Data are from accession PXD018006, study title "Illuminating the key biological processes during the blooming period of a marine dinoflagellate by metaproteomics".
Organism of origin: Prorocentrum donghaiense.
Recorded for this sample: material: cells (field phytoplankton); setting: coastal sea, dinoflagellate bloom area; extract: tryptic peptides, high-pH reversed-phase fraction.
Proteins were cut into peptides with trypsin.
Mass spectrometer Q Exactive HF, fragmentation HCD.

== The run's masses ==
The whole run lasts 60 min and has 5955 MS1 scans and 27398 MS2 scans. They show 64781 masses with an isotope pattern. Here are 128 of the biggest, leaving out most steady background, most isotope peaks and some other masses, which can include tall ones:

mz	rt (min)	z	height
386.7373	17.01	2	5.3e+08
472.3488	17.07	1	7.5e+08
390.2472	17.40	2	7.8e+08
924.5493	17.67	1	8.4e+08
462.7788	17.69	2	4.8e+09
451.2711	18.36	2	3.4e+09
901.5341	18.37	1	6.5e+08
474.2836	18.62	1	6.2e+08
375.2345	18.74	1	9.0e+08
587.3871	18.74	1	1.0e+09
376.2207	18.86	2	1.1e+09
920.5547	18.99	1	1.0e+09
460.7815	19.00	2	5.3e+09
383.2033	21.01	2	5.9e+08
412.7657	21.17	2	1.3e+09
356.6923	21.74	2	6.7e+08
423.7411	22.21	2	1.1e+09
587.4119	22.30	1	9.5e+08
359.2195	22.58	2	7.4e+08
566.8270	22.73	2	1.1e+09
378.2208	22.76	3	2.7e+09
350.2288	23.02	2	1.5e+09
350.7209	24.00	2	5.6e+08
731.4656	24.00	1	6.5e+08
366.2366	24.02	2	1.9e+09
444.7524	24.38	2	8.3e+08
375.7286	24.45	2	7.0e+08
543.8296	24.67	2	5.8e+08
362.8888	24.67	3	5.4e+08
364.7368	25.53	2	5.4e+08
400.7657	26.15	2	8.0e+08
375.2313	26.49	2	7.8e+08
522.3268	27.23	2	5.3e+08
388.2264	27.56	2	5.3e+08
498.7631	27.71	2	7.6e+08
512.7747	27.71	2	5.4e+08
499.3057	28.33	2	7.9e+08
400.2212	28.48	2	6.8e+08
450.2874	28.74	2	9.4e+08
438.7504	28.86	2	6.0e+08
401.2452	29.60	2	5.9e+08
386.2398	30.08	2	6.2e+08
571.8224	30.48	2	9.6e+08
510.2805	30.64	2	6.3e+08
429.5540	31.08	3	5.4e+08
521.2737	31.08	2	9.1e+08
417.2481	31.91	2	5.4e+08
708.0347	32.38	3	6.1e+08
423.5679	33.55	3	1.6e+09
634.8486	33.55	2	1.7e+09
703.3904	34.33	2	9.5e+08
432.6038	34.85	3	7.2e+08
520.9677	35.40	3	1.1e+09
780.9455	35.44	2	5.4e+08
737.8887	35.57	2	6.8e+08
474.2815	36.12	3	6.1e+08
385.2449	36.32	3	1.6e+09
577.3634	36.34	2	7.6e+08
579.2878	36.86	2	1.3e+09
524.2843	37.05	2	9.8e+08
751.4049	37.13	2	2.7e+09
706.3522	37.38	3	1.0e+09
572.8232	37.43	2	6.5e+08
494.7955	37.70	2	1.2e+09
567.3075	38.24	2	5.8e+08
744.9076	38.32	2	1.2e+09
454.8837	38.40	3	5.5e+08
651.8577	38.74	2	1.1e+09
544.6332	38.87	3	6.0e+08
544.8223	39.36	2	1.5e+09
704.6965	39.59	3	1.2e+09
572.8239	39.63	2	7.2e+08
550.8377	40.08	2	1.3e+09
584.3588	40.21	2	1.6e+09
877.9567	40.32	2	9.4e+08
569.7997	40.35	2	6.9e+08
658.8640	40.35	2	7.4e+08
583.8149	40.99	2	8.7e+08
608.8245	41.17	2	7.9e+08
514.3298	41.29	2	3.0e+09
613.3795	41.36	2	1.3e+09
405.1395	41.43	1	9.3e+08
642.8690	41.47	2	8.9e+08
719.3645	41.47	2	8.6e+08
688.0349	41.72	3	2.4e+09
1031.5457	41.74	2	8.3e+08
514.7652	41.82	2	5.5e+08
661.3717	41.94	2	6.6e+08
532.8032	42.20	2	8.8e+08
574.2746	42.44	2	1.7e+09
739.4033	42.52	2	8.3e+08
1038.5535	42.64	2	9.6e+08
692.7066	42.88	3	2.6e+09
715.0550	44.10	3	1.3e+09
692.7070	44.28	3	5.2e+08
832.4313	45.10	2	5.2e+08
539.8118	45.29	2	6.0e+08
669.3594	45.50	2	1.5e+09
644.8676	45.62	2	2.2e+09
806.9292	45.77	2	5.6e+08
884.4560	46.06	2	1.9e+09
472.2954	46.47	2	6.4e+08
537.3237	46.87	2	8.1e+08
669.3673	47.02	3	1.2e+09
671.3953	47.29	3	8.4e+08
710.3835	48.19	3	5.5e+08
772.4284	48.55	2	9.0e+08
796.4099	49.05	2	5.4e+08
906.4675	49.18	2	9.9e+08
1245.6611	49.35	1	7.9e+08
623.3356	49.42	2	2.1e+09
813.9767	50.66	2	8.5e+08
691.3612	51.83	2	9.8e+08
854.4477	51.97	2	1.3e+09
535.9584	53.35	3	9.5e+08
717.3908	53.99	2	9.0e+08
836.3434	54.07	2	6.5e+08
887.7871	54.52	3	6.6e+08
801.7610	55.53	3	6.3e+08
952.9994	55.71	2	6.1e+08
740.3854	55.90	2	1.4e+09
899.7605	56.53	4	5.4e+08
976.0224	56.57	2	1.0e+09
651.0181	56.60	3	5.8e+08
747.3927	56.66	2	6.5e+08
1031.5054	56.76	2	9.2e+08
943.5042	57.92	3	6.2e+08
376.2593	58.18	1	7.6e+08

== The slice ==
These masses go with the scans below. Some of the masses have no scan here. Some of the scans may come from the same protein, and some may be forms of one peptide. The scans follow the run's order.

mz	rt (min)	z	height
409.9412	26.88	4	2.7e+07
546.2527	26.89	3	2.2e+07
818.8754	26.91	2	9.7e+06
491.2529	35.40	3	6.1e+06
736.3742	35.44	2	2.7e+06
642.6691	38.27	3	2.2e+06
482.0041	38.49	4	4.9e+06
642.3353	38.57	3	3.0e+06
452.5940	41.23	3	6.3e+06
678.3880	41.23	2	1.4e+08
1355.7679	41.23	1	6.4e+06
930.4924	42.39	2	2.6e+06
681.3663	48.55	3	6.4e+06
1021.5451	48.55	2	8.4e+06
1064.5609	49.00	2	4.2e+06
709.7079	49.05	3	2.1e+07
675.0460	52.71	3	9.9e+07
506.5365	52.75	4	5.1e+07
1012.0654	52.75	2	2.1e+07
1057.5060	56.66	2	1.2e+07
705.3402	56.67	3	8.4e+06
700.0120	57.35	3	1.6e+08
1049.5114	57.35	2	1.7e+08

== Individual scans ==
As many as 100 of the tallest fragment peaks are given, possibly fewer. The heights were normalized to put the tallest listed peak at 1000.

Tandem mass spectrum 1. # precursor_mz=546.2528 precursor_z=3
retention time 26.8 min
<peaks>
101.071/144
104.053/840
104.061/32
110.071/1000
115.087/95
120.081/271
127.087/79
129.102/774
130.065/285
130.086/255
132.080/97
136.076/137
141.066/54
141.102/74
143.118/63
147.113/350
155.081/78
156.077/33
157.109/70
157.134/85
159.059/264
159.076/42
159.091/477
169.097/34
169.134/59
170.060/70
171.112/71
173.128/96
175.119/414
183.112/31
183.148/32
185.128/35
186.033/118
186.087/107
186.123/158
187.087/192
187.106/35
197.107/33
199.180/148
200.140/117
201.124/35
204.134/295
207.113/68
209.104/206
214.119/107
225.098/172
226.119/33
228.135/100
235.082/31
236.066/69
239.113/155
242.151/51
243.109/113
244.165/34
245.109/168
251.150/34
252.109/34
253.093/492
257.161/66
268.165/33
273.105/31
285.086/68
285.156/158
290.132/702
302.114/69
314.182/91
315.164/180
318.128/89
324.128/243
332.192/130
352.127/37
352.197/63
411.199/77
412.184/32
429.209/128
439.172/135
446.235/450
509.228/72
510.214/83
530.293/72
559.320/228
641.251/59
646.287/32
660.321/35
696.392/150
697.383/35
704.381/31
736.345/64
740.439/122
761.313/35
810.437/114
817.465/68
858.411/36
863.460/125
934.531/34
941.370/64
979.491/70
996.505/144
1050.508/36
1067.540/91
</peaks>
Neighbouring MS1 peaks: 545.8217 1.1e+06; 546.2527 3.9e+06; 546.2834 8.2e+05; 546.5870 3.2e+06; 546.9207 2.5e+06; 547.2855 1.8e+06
What each peak is:
y1: 147.11
y2: 204.13
y3: 332.19
y4: 446.24
y5: 559.32
y8: 996.51
y9: 1067.54
y11^2+: 660.32
b2: 318.13
b5: 641.25
b7: 941.37
y1-H2O: 129.10
y1-NH3: 130.09
y2-H2O: 186.12
y2-NH3: 187.11
y3-H2O: 314.18
y3-NH3: 315.16
y4-NH3: 429.21
y8-NH3: 979.49
y9-NH3: 1050.51
a2: 290.13
internal-QG: 186.09
internal-IN-CO: 200.14
internal-HA: 209.10
internal-DH-CO: 225.10
internal-IN: 228.14
internal-NQ: 243.11
internal-HI: 251.15
internal-NH: 252.11
internal-DH: 253.09
internal-WD: 302.11
internal-DHA: 324.13
internal-WDH: 439.17
internal-HAWN: 509.23
internal-WDHA: 510.21
imm. Q: 101.07
imm. M: 104.05
imm. H: 110.07
imm. W: 159.09
Putative peptide: MWDHAWNHINQGK
Conf.: firm
From: Uncharacterized protein (PCOR1329_LOCUS11393, A0ABN9QIN9, Prorocentrum cordatum)

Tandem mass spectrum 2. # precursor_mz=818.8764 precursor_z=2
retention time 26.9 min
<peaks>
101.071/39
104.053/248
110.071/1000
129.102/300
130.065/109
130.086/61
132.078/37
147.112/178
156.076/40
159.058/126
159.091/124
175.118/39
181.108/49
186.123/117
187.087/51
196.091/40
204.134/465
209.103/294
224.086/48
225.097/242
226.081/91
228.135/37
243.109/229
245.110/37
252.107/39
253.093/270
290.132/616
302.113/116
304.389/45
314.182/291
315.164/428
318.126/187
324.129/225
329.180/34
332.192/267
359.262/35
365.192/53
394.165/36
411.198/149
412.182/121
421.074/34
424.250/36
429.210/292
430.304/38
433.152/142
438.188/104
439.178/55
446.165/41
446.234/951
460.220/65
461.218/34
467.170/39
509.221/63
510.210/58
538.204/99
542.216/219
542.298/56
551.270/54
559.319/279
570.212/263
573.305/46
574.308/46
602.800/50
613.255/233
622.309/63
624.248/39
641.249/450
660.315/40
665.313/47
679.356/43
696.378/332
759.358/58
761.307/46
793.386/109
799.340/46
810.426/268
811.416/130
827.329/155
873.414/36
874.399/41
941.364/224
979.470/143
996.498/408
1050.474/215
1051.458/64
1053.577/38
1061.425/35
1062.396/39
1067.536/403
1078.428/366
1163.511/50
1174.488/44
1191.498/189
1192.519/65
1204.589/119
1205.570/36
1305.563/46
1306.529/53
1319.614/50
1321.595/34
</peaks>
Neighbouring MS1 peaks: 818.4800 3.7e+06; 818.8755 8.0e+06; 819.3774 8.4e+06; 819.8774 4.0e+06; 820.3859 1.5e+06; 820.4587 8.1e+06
The same neutral mass as scan 1, at another charge and at about the same time. The peaks in common include scan 1's y1, y2, y3, y4, y5, y8, y9 and y11^2+.
What each peak is:
y1: 147.11
y2: 204.13
y3: 332.19
y4: 446.23
y5: 559.32
y6: 696.38
y7: 810.43
y8: 996.50
y9: 1067.54
y10: 1204.59
y10^2+: 602.80
y11: 1319.61
y11^2+: 660.32
b2: 318.13
b3: 433.15
b4: 570.21
b5: 641.25
b6: 827.33
b7: 941.36
b8: 1078.43
b10: 1305.56
y1-H2O: 129.10
y1-NH3: 130.09
y2-H2O: 186.12
y3-H2O: 314.18
y3-NH3: 315.16
y4-NH3: 429.21
y5-NH3: 542.30
y6-NH3: 679.36
y7-NH3: 793.39
y8-NH3: 979.47
b9-NH3: 1174.49
a2: 290.13
a4: 542.22
a5: 613.26
internal-HA-CO: 181.11
internal-HA: 209.10
internal-DH-CO: 225.10
internal-IN: 228.14
internal-NQ: 243.11
internal-NH: 252.11
internal-DH: 253.09
internal-WD: 302.11
internal-DHA: 324.13
internal-NHI: 365.19
internal-WNH: 438.19
internal-HAWN: 509.22
internal-WDHA: 510.21
internal-WNHI: 551.27
imm. Q: 101.07
imm. M: 104.05
imm. H: 110.07
imm. W: 159.09
Putative peptide: MWDHAWNHINQGK
Conf.: firm
From: Uncharacterized protein (PCOR1329_LOCUS11393, A0ABN9QIN9, Prorocentrum cordatum)

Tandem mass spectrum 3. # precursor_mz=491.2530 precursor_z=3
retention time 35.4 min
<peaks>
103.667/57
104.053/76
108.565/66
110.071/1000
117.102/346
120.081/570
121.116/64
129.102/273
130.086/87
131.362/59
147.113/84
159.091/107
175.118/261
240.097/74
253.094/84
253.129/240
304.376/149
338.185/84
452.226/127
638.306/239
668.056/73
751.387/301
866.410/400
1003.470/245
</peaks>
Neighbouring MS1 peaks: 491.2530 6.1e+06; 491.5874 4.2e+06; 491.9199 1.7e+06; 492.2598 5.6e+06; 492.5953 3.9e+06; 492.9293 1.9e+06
What each peak is:
y1: 175.12
y2: 338.19
y3: 452.23
y4: 638.31
y5: 751.39
y6: 866.41
y7: 1003.47
internal-HD: 253.09
imm. H: 110.07
imm. W: 159.09
Putative peptide: VQQLHDLWNYR
Conf.: firm
From: Uncharacterized protein (PCOR1329_LOCUS32211, A0ABN9SSJ1, Prorocentrum cordatum)

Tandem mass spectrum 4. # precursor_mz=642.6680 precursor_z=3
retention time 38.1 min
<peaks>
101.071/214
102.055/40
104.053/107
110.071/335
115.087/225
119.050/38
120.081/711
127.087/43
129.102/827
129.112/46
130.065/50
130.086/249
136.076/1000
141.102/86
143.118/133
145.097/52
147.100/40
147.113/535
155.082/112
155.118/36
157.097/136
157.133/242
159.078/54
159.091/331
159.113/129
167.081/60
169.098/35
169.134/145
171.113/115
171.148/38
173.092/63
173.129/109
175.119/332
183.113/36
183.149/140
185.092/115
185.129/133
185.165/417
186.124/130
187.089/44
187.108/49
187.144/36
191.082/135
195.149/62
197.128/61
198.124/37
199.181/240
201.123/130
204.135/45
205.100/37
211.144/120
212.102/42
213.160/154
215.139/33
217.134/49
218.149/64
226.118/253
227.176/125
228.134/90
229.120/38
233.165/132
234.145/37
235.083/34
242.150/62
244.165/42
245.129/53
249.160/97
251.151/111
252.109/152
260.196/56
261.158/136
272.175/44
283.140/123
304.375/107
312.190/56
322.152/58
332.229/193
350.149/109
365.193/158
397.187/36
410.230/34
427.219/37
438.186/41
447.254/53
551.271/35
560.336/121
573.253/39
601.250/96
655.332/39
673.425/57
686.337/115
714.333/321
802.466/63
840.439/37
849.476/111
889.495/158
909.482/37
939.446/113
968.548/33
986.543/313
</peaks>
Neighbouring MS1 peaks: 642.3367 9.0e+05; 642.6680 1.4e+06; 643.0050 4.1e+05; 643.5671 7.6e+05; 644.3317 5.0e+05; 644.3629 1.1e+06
What each peak is:
y1: 147.11
y3: 332.23
y4: 447.25
y5: 560.34
y6: 673.43
y7: 802.47
y8: 889.50
y9: 986.54
b2: 350.15
b4: 601.25
b5: 714.33
b7: 939.45
y1-H2O: 129.10
y1-NH3: 130.09
y9-H2O: 968.55
b6-H2O^2+: 397.19
a2: 322.15
a4: 573.25
a5: 686.34
internal-NHL: 365.19
internal-PSEL: 427.22
internal-WNH: 438.19
internal-WNHL: 551.27
internal-PSELLD: 655.33
imm. Q: 101.07
imm. E: 102.06
imm. H: 110.07
imm. Y: 136.08
imm. W: 159.09
Putative peptide: YWNHLPQPSELLDGKK as its M+1 isotope
Conf.: firm
From: Uncharacterized protein (PCOR1329_LOCUS83446, A0ABN9Y8D1, Prorocentrum cordatum)

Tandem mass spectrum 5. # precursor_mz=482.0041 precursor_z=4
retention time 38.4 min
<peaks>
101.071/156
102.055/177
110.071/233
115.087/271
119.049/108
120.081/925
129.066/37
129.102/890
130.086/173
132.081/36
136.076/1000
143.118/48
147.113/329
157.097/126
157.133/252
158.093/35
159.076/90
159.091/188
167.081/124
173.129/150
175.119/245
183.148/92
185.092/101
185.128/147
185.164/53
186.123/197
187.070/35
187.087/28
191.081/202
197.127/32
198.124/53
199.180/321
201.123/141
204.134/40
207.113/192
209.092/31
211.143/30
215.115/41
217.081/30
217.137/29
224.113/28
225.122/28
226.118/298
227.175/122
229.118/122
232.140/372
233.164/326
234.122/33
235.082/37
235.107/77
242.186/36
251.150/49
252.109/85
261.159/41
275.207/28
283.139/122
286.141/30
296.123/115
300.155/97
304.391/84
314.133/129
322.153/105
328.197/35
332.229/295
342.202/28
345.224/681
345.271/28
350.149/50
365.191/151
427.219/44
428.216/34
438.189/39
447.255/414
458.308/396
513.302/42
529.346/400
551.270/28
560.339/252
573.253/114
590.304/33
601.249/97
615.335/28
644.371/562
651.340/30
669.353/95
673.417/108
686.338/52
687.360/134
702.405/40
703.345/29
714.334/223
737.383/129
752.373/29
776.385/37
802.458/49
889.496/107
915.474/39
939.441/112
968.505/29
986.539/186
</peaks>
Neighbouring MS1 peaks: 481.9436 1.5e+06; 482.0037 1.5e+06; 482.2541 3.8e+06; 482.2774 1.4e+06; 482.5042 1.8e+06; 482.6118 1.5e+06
What each peak is:
y1: 147.11
y2: 275.21
y3: 332.23
y4: 447.26
y5: 560.34
y6: 673.42
y7: 802.46
y8: 889.50
y9: 986.54
b2: 350.15
b4: 601.25
b5: 714.33
b7: 939.44
y1-H2O: 129.10
y1-NH3: 130.09
a2: 322.15
a4: 573.25
a5: 686.34
internal-LDG: 286.14
internal-PSE-H2O: 296.12
internal-PSE: 314.13
internal-LLD: 342.20
internal-NHL: 365.19
internal-PSEL: 427.22
internal-WNH: 438.19
internal-WNHL: 551.27
imm. Q: 101.07
imm. E: 102.06
imm. H: 110.07
imm. Y: 136.08
imm. W: 159.09
Putative peptide: YWNHLPQPSELLDGKK
Conf.: firm
From: Uncharacterized protein (PCOR1329_LOCUS83446, A0ABN9Y8D1, Prorocentrum cordatum)

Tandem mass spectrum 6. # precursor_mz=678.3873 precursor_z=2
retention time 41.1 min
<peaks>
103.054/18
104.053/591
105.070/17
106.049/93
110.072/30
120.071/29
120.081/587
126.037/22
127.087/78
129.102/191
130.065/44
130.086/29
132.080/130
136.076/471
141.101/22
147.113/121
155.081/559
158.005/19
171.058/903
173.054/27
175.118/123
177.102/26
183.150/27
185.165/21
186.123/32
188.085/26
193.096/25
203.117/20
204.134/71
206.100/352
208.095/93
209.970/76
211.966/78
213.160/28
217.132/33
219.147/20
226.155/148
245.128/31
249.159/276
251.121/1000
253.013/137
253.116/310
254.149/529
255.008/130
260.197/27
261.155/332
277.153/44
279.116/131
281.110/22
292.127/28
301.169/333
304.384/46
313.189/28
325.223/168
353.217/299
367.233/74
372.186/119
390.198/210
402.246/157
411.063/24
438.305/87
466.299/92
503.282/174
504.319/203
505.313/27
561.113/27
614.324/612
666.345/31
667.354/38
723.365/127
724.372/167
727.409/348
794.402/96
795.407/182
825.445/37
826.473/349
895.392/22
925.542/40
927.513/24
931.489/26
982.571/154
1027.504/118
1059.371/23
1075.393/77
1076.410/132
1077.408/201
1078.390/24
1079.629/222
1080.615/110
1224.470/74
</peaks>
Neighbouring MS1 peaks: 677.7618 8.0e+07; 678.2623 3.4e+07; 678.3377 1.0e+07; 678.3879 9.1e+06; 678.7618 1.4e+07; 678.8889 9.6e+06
What each peak is:
y1: 175.12
y3: 402.25
y5: 614.32
y6: 727.41
y7: 826.47
y8: 925.54
y9: 982.57
y10: 1079.63
b2: 277.15
a2: 249.16
internal-PGV: 254.15
internal-PGVV: 353.22
internal-LPGV: 367.23
internal-PGVVL: 466.30
imm. Y: 136.08
Putative peptide: YLPGVVLPDNIR
Conf.: firm
From: Glycerol-3-phosphate dehydrogenase [NAD(+)] (PCOR1329_LOCUS69153, A0ABN9WT98, Prorocentrum cordatum)

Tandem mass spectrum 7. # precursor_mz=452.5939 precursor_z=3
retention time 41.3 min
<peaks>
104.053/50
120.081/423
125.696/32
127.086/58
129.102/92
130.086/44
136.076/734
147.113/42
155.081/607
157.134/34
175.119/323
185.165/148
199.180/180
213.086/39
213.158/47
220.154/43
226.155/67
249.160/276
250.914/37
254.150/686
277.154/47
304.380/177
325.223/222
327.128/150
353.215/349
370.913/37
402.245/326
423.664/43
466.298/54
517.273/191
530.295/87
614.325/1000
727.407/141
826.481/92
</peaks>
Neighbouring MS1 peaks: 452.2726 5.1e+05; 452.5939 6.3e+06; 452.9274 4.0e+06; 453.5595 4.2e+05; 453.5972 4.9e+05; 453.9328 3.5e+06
Same neutral mass as scan 6, in a different charge state and at about the same time. Shared peaks include scan 6's b2, y1, y3, y5, y6 and y7.
What each peak is:
y1: 175.12
y3: 402.25
y4: 517.27
y5: 614.33
y6: 727.41
y7: 826.48
b2: 277.15
b5: 530.30
a2: 249.16
internal-PG-CO: 127.09
internal-PG: 155.08
internal-VL-CO: 185.17
internal-PD: 213.09
internal-VL: 213.16
internal-PGV: 254.15
internal-PDN: 327.13
internal-PGVV: 353.22
internal-PGVVL: 466.30
imm. Y: 136.08
Putative peptide: YLPGVVLPDNIR
Conf.: firm
From: Glycerol-3-phosphate dehydrogenase [NAD(+)] (PCOR1329_LOCUS69153, A0ABN9WT98, Prorocentrum cordatum)

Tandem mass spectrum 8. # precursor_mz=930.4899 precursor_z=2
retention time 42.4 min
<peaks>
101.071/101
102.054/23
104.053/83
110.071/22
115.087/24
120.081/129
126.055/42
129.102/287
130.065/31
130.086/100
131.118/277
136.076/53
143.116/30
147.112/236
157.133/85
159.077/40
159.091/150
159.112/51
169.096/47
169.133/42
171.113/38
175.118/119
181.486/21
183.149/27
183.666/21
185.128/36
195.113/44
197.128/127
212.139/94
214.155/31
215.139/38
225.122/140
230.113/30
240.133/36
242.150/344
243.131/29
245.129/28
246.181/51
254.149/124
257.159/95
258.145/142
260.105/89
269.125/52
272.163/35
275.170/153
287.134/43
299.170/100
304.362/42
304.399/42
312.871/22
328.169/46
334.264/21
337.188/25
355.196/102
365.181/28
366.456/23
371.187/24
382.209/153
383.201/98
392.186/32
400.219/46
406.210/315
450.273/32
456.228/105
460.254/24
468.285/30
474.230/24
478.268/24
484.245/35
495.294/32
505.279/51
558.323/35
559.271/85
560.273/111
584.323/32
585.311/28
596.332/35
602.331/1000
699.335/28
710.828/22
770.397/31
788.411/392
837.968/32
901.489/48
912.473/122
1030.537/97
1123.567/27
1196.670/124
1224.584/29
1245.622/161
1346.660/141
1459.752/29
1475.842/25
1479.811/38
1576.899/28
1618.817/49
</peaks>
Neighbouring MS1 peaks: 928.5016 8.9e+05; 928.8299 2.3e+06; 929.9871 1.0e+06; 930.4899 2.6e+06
What each peak is:
y1: 147.11
y2: 275.17
y3: 406.21
y4: 505.28
y5: 602.33
y6: 788.41
y7: 901.49
y8: 1030.54
y10: 1245.62
y11: 1346.66
y12: 1459.75
b2: 242.15
b3: 299.17
b4: 400.22
y1-H2O: 129.10
y1-NH3: 130.09
y2-H2O: 257.16
y2-NH3: 258.15
y5-NH3: 585.31
b2-NH3: 225.12
b4-H2O: 382.21
b5-H2O: 495.29
b6-H2O: 596.33
a2: 214.16
internal-GT: 159.08
internal-PV-CO: 169.13
internal-PV: 197.13
internal-TL: 215.14
internal-EI: 243.13
internal-MQ: 260.11
internal-QGT-H2O: 269.13
internal-QGT: 287.13
internal-PVM: 328.17
internal-PVMQ: 456.23
imm. Q: 101.07
imm. E: 102.05
imm. M: 104.05
imm. W: 159.09
Putative peptide: LQGTLTSQEIWPVMQK as its M+1 isotope
Conf.: firm
From: a variant or close relative of Glycerol-3-phosphate dehydrogenase [NAD(+)] (PCOR1329_LOCUS69153, A0ABN9WT98, Prorocentrum cordatum)

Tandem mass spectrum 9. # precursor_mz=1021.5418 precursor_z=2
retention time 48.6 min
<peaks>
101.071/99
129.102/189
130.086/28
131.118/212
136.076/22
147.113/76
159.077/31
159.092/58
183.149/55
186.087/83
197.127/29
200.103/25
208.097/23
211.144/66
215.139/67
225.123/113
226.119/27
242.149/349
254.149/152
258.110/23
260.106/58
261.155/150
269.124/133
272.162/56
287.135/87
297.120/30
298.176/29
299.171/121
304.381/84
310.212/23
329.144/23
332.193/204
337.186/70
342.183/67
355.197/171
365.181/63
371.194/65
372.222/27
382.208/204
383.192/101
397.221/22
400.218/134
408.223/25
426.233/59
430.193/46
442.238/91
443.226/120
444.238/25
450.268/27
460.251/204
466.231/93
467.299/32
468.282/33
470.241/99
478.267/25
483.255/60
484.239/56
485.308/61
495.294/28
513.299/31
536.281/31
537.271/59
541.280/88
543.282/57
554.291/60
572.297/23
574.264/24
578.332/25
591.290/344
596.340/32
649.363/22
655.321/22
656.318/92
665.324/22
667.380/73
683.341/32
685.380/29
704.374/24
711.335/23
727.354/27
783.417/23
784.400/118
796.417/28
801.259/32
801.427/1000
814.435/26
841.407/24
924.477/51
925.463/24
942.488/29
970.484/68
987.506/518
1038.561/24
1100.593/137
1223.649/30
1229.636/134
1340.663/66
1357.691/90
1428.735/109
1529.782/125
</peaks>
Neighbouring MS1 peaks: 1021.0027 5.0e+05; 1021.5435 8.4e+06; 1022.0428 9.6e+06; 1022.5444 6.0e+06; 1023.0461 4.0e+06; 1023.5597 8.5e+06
What each peak is:
y1: 147.11
y2: 261.16
y3: 332.19
y4: 460.25
y5: 591.29
y6: 704.37
y7: 801.43
y8: 987.51
y9: 1100.59
y10: 1229.64
y11: 1357.69
y12: 1428.74
y13: 1529.78
b2: 242.15
b3: 299.17
b4: 400.22
b5: 513.30
b7: 685.38
b9: 942.49
y1-H2O: 129.10
y1-NH3: 130.09
y4-H2O: 442.24
y4-NH3: 443.23
y5-NH3: 574.26
y7-NH3: 784.40
y8-NH3: 970.48
y11-NH3: 1340.66
b2-NH3: 225.12
b4-H2O: 382.21
b4-NH3: 383.19
b5-H2O: 495.29
b6-H2O: 596.34
b7-H2O: 667.38
b8-NH3: 796.42
b9-H2O: 924.48
b9-NH3: 925.46
b11-H2O: 1223.65
a4: 372.22
a5: 485.31
internal-GT: 159.08
internal-PI-CO: 183.15
internal-QG: 186.09
internal-TL-H2O: 197.13
internal-AQ: 200.10
internal-PI: 211.14
internal-TL: 215.14
internal-GTL-H2O: 254.15
internal-QE: 258.11
internal-MQ: 260.11
internal-QGT-H2O: 269.12
internal-GTL: 272.16
internal-QGT: 287.14
internal-AQE: 329.14
internal-PIM: 342.18
internal-QEI: 371.19
internal-IWP: 397.22
internal-TAQE: 430.19
internal-PIMQ: 470.24
internal-PIMQA: 541.28
internal-PIMQAN: 655.32
imm. Q: 101.07
imm. W: 159.09
Putative peptide: LQGTLTAQEIWPIMQANK
Conf.: firm
From: Glycerol-3-phosphate dehydrogenase [NAD(+)] (PCOR1329_LOCUS69153, A0ABN9WT98, Prorocentrum cordatum)

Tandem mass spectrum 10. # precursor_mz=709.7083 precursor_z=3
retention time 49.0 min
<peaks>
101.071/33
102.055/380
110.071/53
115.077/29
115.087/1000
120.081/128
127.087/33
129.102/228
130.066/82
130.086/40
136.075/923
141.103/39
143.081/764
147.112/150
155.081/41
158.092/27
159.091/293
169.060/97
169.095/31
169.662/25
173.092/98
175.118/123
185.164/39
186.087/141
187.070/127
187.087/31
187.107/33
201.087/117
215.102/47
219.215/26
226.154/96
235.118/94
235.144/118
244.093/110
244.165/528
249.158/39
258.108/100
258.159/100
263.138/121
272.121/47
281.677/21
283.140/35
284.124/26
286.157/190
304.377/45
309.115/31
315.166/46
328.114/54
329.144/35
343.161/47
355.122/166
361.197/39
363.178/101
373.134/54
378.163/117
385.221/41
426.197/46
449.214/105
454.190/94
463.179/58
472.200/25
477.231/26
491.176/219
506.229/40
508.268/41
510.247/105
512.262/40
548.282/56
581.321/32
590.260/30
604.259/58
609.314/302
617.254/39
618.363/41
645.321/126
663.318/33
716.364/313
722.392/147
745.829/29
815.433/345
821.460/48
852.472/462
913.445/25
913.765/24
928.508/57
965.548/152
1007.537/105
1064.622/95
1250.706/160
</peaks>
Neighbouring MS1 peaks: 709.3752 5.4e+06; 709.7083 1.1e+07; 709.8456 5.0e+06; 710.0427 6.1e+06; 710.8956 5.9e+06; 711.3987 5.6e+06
What each peak is:
y1: 147.11
y2: 244.17
y5: 618.36
y7: 852.47
y8: 965.55
y9: 1064.62
y10: 1250.71
b2: 143.08
b3: 272.12
b4: 329.14
y1-H2O: 129.10
y1-NH3: 130.09
y2-H2O: 226.15
a2: 115.09
internal-EG-H2O: 169.06
internal-AE-CO: 173.09
internal-EG: 187.07
internal-DV-CO: 187.11
internal-AE: 201.09
internal-DV: 215.10
internal-PH: 235.12
internal-VY-CO: 235.14
internal-GAD: 244.09
internal-AEG: 258.11
internal-VY: 263.14
internal-GADV: 343.16
internal-PHQ: 363.18
internal-EGAD: 373.13
internal-DVY: 378.16
internal-VWV: 385.22
internal-YVW: 449.21
internal-DVYV: 477.23
internal-PHQF: 510.25
internal-HQFV: 512.26
internal-VYVW: 548.28
internal-PHQFV: 609.31
imm. Q: 101.07
imm. E: 102.06
imm. H: 110.07
imm. F: 120.08
imm. Y: 136.08
imm. W: 159.09
Putative peptide: AAEGADVYVWVLPHQFVPK as its M+1 isotope
Conf.: firm
From: Glycerol-3-phosphate dehydrogenase [NAD(+)] (PCOR1329_LOCUS69153, A0ABN9WT98, Prorocentrum cordatum)

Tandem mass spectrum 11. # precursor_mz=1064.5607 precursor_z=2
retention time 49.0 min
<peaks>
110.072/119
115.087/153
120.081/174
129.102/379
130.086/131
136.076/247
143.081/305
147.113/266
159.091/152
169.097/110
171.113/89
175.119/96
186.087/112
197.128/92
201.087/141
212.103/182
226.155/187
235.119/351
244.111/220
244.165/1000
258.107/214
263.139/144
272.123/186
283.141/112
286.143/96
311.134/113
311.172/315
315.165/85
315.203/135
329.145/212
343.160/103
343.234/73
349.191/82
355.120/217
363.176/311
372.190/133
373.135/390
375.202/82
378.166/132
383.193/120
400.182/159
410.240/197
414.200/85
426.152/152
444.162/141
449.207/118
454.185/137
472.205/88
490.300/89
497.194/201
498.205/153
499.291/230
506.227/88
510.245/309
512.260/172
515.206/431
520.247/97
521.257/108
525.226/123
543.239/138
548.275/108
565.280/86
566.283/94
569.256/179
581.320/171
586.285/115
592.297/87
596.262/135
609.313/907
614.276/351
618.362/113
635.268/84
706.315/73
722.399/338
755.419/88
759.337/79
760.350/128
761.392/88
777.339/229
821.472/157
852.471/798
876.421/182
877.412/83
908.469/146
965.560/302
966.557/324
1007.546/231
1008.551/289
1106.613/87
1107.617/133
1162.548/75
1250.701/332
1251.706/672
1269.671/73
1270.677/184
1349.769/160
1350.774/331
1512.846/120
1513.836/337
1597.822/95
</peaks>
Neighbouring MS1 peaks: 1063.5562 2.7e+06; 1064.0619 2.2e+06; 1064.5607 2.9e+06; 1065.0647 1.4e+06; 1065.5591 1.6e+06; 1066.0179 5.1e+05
What each peak is:
y1: 147.11
y2: 244.17
y3: 343.23
y4: 490.30
y5: 618.36
y6: 755.42
y7: 852.47
y8: 965.56
y10: 1250.70
y11: 1349.77
y12: 1512.85
b2: 143.08
b3: 272.12
b4: 329.15
b5: 400.18
b6: 515.21
b7: 614.28
b8: 777.34
y1-H2O: 129.10
y1-NH3: 130.09
y2-H2O: 226.16
b4-H2O: 311.13
b6-H2O: 497.19
b7-H2O: 596.26
a2: 115.09
a5: 372.19
a7: 586.29
internal-AEG: 258.11
internal-GADV: 343.16
internal-PHQ: 363.18
internal-EGAD: 373.14
internal-QFV: 375.20
internal-DVY: 378.17
internal-PHQF: 510.25
internal-HQFV: 512.26
internal-PHQFV: 609.31
imm. H: 110.07
imm. F: 120.08
imm. Y: 136.08
imm. W: 159.09
y8 isotope: 966.56
y10 isotope: 1251.71
y11 isotope: 1350.77
Putative peptide: AAEGADVYVWVLPHQFVPK as its M+2 isotope
Conf.: firm
From: Glycerol-3-phosphate dehydrogenase [NAD(+)] (PCOR1329_LOCUS69153, A0ABN9WT98, Prorocentrum cordatum)

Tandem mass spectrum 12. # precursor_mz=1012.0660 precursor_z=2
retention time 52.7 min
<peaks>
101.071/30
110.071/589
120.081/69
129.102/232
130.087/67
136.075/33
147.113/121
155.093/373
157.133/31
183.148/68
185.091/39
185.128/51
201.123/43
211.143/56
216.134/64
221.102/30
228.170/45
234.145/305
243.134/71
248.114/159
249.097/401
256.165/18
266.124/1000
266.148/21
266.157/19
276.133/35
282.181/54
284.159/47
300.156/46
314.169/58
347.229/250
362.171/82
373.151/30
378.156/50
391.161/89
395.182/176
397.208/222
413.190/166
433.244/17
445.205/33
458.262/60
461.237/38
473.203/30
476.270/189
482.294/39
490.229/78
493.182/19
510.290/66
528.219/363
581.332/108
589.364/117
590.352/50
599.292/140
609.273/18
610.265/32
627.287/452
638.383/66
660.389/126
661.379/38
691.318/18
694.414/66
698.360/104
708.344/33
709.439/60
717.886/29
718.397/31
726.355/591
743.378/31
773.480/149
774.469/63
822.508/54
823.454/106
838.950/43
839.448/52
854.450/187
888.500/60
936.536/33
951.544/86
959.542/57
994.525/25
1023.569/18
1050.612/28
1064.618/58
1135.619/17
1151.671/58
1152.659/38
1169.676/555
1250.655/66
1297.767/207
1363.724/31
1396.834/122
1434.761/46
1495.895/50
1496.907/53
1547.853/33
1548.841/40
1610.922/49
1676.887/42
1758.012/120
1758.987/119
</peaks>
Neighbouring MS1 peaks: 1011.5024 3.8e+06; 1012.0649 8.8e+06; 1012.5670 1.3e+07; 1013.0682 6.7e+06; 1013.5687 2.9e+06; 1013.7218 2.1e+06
What each peak is:
y1: 147.11
y2: 234.15
y3: 347.23
y4: 476.27
y6: 660.39
y7: 773.48
y8: 888.50
y9: 959.54
y11: 1169.68
y12: 1297.77
y13: 1396.83
y14: 1495.90
y15: 1610.92
y16: 1758.01
b2: 266.12
b3: 413.19
b4: 528.22
b5: 627.29
b6: 726.36
b7: 854.45
b10: 1135.62
b11: 1250.66
b12: 1363.72
b13: 1434.76
b13^2+: 717.89
b14: 1547.85
b15: 1676.89
b15^2+: 838.95
y1-H2O: 129.10
y1-NH3: 130.09
y2-H2O: 216.13
y4-H2O: 458.26
y11-H2O: 1151.67
y11-NH3: 1152.66
b2-H2O: 248.11
b2-NH3: 249.10
b3-H2O: 395.18
b5-H2O: 609.27
b5-NH3: 610.27
b6-H2O: 708.34
a5: 599.29
a6: 698.36
internal-LA-CO: 157.13
internal-PL-CO: 183.15
internal-LA: 185.13
internal-LS: 201.12
internal-PL: 211.14
internal-VK: 228.17
internal-LE: 243.13
internal-QF: 276.13
internal-PLA: 282.18
internal-LAD: 300.16
internal-DVV: 314.17
internal-FDV: 362.17
internal-QFD: 391.16
internal-PLAD: 397.21
internal-FDVV: 461.24
internal-QFDV: 490.23
internal-PLADI: 510.29
internal-PLADIA: 581.33
imm. Q: 101.07
imm. H: 110.07
imm. F: 120.08
b15^2+ isotope: 839.45
y14 isotope: 1496.91
Putative peptide: HQFDVVKPLADIALELSK
Conf.: firm
From: PABC domain-containing protein (PCOR1329_LOCUS44584, A0ABN9U2D2, Prorocentrum cordatum)

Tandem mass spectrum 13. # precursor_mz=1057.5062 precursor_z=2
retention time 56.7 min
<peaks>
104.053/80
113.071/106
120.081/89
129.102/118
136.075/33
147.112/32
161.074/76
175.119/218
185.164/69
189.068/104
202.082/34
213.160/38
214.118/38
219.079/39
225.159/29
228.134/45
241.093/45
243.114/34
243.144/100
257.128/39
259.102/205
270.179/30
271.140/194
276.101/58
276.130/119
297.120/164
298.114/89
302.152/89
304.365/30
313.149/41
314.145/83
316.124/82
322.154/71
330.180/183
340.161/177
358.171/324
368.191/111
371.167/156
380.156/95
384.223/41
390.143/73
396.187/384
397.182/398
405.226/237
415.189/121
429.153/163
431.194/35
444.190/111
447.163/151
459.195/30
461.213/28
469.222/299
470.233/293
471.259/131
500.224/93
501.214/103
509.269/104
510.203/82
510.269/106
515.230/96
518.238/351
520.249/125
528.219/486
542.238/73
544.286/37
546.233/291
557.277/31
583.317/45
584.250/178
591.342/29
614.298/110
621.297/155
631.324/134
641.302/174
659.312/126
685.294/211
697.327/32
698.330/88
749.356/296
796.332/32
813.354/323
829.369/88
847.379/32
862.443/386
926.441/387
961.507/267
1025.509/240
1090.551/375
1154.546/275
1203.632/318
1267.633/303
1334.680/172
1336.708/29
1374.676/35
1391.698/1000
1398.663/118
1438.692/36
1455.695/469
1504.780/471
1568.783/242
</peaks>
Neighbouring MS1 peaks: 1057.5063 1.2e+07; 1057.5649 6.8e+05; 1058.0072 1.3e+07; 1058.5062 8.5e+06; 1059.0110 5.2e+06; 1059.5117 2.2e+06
What each peak is:
y1: 175.12
y2: 322.15
y3: 469.22
y4: 584.25
y5: 685.29
y6: 813.35
y7: 926.44
y8: 1025.51
y9: 1154.55
y10: 1267.63
y11: 1398.66
y12: 1455.70
y13: 1568.78
b2: 189.07
b3: 276.10
b5: 390.14
b6: 447.16
b7: 546.23
b8: 659.31
b10: 847.38
y3-CH4SO: 405.23
y4-CH4SO: 520.25
y5-CH4SO: 621.30
y6-CH4SO: 749.36
y6-NH3: 796.33
y7-CH4SO: 862.44
y8-CH4SO: 961.51
y9-CH4SO: 1090.55
y10-CH4SO: 1203.63
y11-CH4SO: 1334.68
y12-CH4SO: 1391.70
y13-CH4SO: 1504.78
b6-H2O: 429.15
b7-H2O: 528.22
b8-H2O: 641.30
b9-H2O: 698.33
b10-H2O: 829.37
a2: 161.07
a7: 518.24
a8: 631.32
internal-SGG: 202.08
internal-GGV: 214.12
internal-SGGG: 259.10
internal-GVI: 270.18
internal-GGGV: 271.14
internal-IGM: 302.15
internal-GMLE: 431.19
imm. M: 104.05
imm. F: 120.08
Putative peptide: GMSGGGVIGMLEVIQTDFM(ox)R
Conf.: firm
From: Uncharacterized protein (PCOR1329_LOCUS10632, A0ABN9QC43, Prorocentrum cordatum)

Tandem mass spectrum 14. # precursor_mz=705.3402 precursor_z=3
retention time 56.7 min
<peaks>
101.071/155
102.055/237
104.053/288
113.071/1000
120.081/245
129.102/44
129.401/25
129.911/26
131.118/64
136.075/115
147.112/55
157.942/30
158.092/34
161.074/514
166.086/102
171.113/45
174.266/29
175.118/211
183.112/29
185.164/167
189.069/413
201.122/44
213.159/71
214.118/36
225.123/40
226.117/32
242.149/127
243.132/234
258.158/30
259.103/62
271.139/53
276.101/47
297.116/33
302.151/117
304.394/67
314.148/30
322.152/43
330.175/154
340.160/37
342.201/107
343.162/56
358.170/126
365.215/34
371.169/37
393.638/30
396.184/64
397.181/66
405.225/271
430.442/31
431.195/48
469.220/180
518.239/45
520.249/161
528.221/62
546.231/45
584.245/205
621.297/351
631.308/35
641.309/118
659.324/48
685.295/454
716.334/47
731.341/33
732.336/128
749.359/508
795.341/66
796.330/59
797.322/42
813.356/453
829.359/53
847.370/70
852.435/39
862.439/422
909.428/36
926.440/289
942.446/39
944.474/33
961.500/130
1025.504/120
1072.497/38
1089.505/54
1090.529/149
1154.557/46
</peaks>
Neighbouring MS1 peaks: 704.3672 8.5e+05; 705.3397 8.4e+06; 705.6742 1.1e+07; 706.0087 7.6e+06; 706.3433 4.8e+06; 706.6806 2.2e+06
Same neutral mass as scan 13, at another charge and at about the same time. Shared peaks include that scan's y2, y3, y4, y5, y6, y7, y8 and y9.
What each peak is:
y1: 175.12
y2: 322.15
y3: 469.22
y4: 584.25
y5: 685.30
y6: 813.36
y7: 926.44
y8: 1025.50
y9: 1154.56
b2: 189.07
b3: 276.10
b7: 546.23
b8: 659.32
b9: 716.33
b10: 847.37
b12: 1089.51
y1-NH3: 158.09
y3-CH4SO: 405.23
y4-CH4SO: 520.25
y5-CH4SO: 621.30
y6-CH4SO: 749.36
y6-H2O: 795.34
y6-NH3: 796.33
y7-CH4SO: 862.44
y7-NH3: 909.43
b7-H2O: 528.22
b8-H2O: 641.31
b10-H2O: 829.36
b11-H2O: 942.45
a2: 161.07
a7: 518.24
internal-IG: 171.11
internal-VI-CO: 185.16
internal-VI: 213.16
internal-GGV: 214.12
internal-LE-H2O: 225.12
internal-IQ: 242.15
internal-LE: 243.13
internal-SGGG: 259.10
internal-GGGV: 271.14
internal-IGM: 302.15
internal-LEV: 342.20
internal-GMLE: 431.20
imm. Q: 101.07
imm. E: 102.06
imm. M: 104.05
imm. F: 120.08
Putative peptide: GMSGGGVIGMLEVIQTDFM(ox)R
Conf.: firm
From: Uncharacterized protein (PCOR1329_LOCUS10632, A0ABN9QC43, Prorocentrum cordatum)

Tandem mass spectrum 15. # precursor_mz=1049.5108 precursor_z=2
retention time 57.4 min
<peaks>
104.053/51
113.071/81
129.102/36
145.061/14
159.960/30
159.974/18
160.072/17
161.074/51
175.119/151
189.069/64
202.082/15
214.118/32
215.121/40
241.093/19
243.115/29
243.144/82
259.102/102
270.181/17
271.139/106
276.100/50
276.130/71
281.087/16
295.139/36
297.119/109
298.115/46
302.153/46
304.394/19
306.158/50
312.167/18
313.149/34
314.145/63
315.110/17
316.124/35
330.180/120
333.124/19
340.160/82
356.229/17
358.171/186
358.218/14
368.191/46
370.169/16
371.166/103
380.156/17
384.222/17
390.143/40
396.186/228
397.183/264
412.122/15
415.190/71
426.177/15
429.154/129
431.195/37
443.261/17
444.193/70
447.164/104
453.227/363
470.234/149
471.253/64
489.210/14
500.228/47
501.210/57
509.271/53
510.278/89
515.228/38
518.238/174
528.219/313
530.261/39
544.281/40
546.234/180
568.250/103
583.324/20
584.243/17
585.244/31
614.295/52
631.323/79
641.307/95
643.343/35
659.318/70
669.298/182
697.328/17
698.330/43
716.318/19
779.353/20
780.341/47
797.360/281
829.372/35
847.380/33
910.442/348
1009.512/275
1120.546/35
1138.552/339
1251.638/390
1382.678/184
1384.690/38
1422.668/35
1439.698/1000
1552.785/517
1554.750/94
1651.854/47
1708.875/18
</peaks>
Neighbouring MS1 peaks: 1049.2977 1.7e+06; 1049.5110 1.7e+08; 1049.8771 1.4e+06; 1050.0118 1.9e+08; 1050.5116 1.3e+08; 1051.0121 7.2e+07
Compared with scan 13, this peptide measures about 15.99 Da lighter. Recurring here: scan 13's b2, b3, b5, b6, b7, b8, b10 and y1. Shifted by that mass: scan 13's y2 to 306.16, y3 to 453.23, y4 to 568.25, y5 to 669.30, y6 to 797.36.
What each peak is:
y1: 175.12
y2: 306.16
y3: 453.23
y4: 568.25
y5: 669.30
y6: 797.36
y7: 910.44
y8: 1009.51
y9: 1138.55
y10: 1251.64
y11: 1382.68
y12: 1439.70
y13: 1552.79
y14: 1651.85
y15: 1708.88
b2: 189.07
b3: 276.10
b4: 333.12
b5: 390.14
b6: 447.16
b7: 546.23
b8: 659.32
b10: 847.38
y6-H2O: 779.35
y6-NH3: 780.34
y9-H2O: 1120.55
y12-NH3: 1422.67
b4-H2O: 315.11
b6-H2O: 429.15
b7-H2O: 528.22
b8-H2O: 641.31
b9-H2O: 698.33
b10-H2O: 829.37
a2: 161.07
a7: 518.24
a8: 631.32
internal-SG: 145.06
internal-SGG: 202.08
internal-GGV: 214.12
internal-SGGG: 259.10
internal-GVI: 270.18
internal-GGGV: 271.14
internal-IGM: 302.15
internal-GMLE: 431.20
imm. M: 104.05
Putative peptide: GMSGGGVIGMLEVIQTDFMR
Conf.: firm
From: Uncharacterized protein (PCOR1329_LOCUS10632, A0ABN9QC43, Prorocentrum cordatum)

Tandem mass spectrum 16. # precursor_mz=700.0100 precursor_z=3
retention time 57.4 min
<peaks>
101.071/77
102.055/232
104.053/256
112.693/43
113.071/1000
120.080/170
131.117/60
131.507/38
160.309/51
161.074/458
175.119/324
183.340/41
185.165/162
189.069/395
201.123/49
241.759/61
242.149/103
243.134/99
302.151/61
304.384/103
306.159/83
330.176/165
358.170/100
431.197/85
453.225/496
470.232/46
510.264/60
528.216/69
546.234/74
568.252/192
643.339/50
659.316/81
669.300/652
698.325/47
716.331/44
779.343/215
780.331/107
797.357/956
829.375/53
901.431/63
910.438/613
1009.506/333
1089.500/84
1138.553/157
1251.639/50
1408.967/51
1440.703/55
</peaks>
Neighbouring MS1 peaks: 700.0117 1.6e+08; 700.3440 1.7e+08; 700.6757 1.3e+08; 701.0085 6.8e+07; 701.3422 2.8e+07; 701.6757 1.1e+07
The same neutral mass as scan 15, in a different charge state and at about the same time. The peaks in common include scan 15's y3, y4, y5, y6, y7, y8, y9 and y10.
What each peak is:
y1: 175.12
y2: 306.16
y3: 453.23
y4: 568.25
y5: 669.30
y6: 797.36
y7: 910.44
y8: 1009.51
y9: 1138.55
y10: 1251.64
b2: 189.07
b7: 546.23
b8: 659.32
b9: 716.33
b12: 1089.50
y6-H2O: 779.34
y6-NH3: 780.33
b7-H2O: 528.22
b9-H2O: 698.33
b10-H2O: 829.38
a2: 161.07
internal-IQ: 242.15
internal-LE: 243.13
internal-IGM: 302.15
internal-GMLE: 431.20
imm. Q: 101.07
imm. E: 102.06
imm. M: 104.05
imm. F: 120.08
Putative peptide: GMSGGGVIGMLEVIQTDFMR
Conf.: firm
From: Uncharacterized protein (PCOR1329_LOCUS10632, A0ABN9QC43, Prorocentrum cordatum)

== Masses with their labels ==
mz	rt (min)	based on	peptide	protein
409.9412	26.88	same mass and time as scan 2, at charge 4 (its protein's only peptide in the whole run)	MWDHAWNHINQGK	Uncharacterized protein (A0ABN9QIN9) (rests on one peptide)
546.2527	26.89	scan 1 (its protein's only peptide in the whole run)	MWDHAWNHINQGK	Uncharacterized protein (A0ABN9QIN9) (rests on one peptide)
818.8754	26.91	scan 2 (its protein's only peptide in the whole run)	MWDHAWNHINQGK	Uncharacterized protein (A0ABN9QIN9) (rests on one peptide)
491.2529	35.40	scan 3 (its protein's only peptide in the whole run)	VQQLHDLWNYR	Uncharacterized protein (A0ABN9SSJ1) (rests on one peptide)
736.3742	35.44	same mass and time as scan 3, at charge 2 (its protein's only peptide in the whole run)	VQQLHDLWNYR	Uncharacterized protein (A0ABN9SSJ1) (rests on one peptide)
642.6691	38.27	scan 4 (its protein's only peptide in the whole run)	YWNHLPQPSELLDGKK as its M+1 isotope	Uncharacterized protein (A0ABN9Y8D1) (rests on one peptide)
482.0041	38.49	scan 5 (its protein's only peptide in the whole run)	YWNHLPQPSELLDGKK	Uncharacterized protein (A0ABN9Y8D1) (rests on one peptide)
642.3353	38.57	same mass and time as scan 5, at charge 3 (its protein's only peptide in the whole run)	YWNHLPQPSELLDGKK	Uncharacterized protein (A0ABN9Y8D1) (rests on one peptide)
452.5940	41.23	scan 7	YLPGVVLPDNIR	Glycerol-3-phosphate dehydrogenase [NAD(+)] (A0ABN9WT98)
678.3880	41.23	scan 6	YLPGVVLPDNIR	Glycerol-3-phosphate dehydrogenase [NAD(+)] (A0ABN9WT98)
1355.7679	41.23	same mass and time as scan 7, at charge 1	YLPGVVLPDNIR	Glycerol-3-phosphate dehydrogenase [NAD(+)] (A0ABN9WT98)
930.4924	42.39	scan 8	LQGTLTSQEIWPVMQK as its M+1 isotope	a variant or close relative of Glycerol-3-phosphate dehydrogenase [NAD(+)] (A0ABN9WT98)
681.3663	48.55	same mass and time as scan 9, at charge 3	LQGTLTAQEIWPIMQANK	Glycerol-3-phosphate dehydrogenase [NAD(+)] (A0ABN9WT98)
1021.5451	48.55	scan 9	LQGTLTAQEIWPIMQANK	Glycerol-3-phosphate dehydrogenase [NAD(+)] (A0ABN9WT98)
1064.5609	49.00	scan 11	AAEGADVYVWVLPHQFVPK as its M+2 isotope	Glycerol-3-phosphate dehydrogenase [NAD(+)] (A0ABN9WT98)
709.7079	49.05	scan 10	AAEGADVYVWVLPHQFVPK as its M+1 isotope	Glycerol-3-phosphate dehydrogenase [NAD(+)] (A0ABN9WT98)
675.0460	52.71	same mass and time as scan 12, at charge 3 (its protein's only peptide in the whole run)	HQFDVVKPLADIALELSK	PABC domain-containing protein (A0ABN9U2D2) (rests on one peptide)
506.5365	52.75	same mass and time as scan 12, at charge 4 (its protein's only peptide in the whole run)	HQFDVVKPLADIALELSK	PABC domain-containing protein (A0ABN9U2D2) (rests on one peptide)
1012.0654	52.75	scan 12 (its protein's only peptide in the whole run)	HQFDVVKPLADIALELSK	PABC domain-containing protein (A0ABN9U2D2) (rests on one peptide)
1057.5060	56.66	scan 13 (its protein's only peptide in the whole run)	GMSGGGVIGMLEVIQTDFM(ox)R	Uncharacterized protein (A0ABN9QC43) (rests on one peptide)
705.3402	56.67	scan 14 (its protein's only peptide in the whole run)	GMSGGGVIGMLEVIQTDFM(ox)R	Uncharacterized protein (A0ABN9QC43) (rests on one peptide)
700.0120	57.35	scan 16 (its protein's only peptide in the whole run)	GMSGGGVIGMLEVIQTDFMR	Uncharacterized protein (A0ABN9QC43) (rests on one peptide)
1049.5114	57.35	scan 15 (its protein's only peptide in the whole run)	GMSGGGVIGMLEVIQTDFMR	Uncharacterized protein (A0ABN9QC43) (rests on one peptide)

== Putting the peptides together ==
- Scans 6, 7, 8, 9, 10 and 11: 4 peptides of Glycerol-3-phosphate dehydrogenase [NAD(+)] (PCOR1329_LOCUS69153, A0ABN9WT98, Prorocentrum cordatum) or of its close relatives.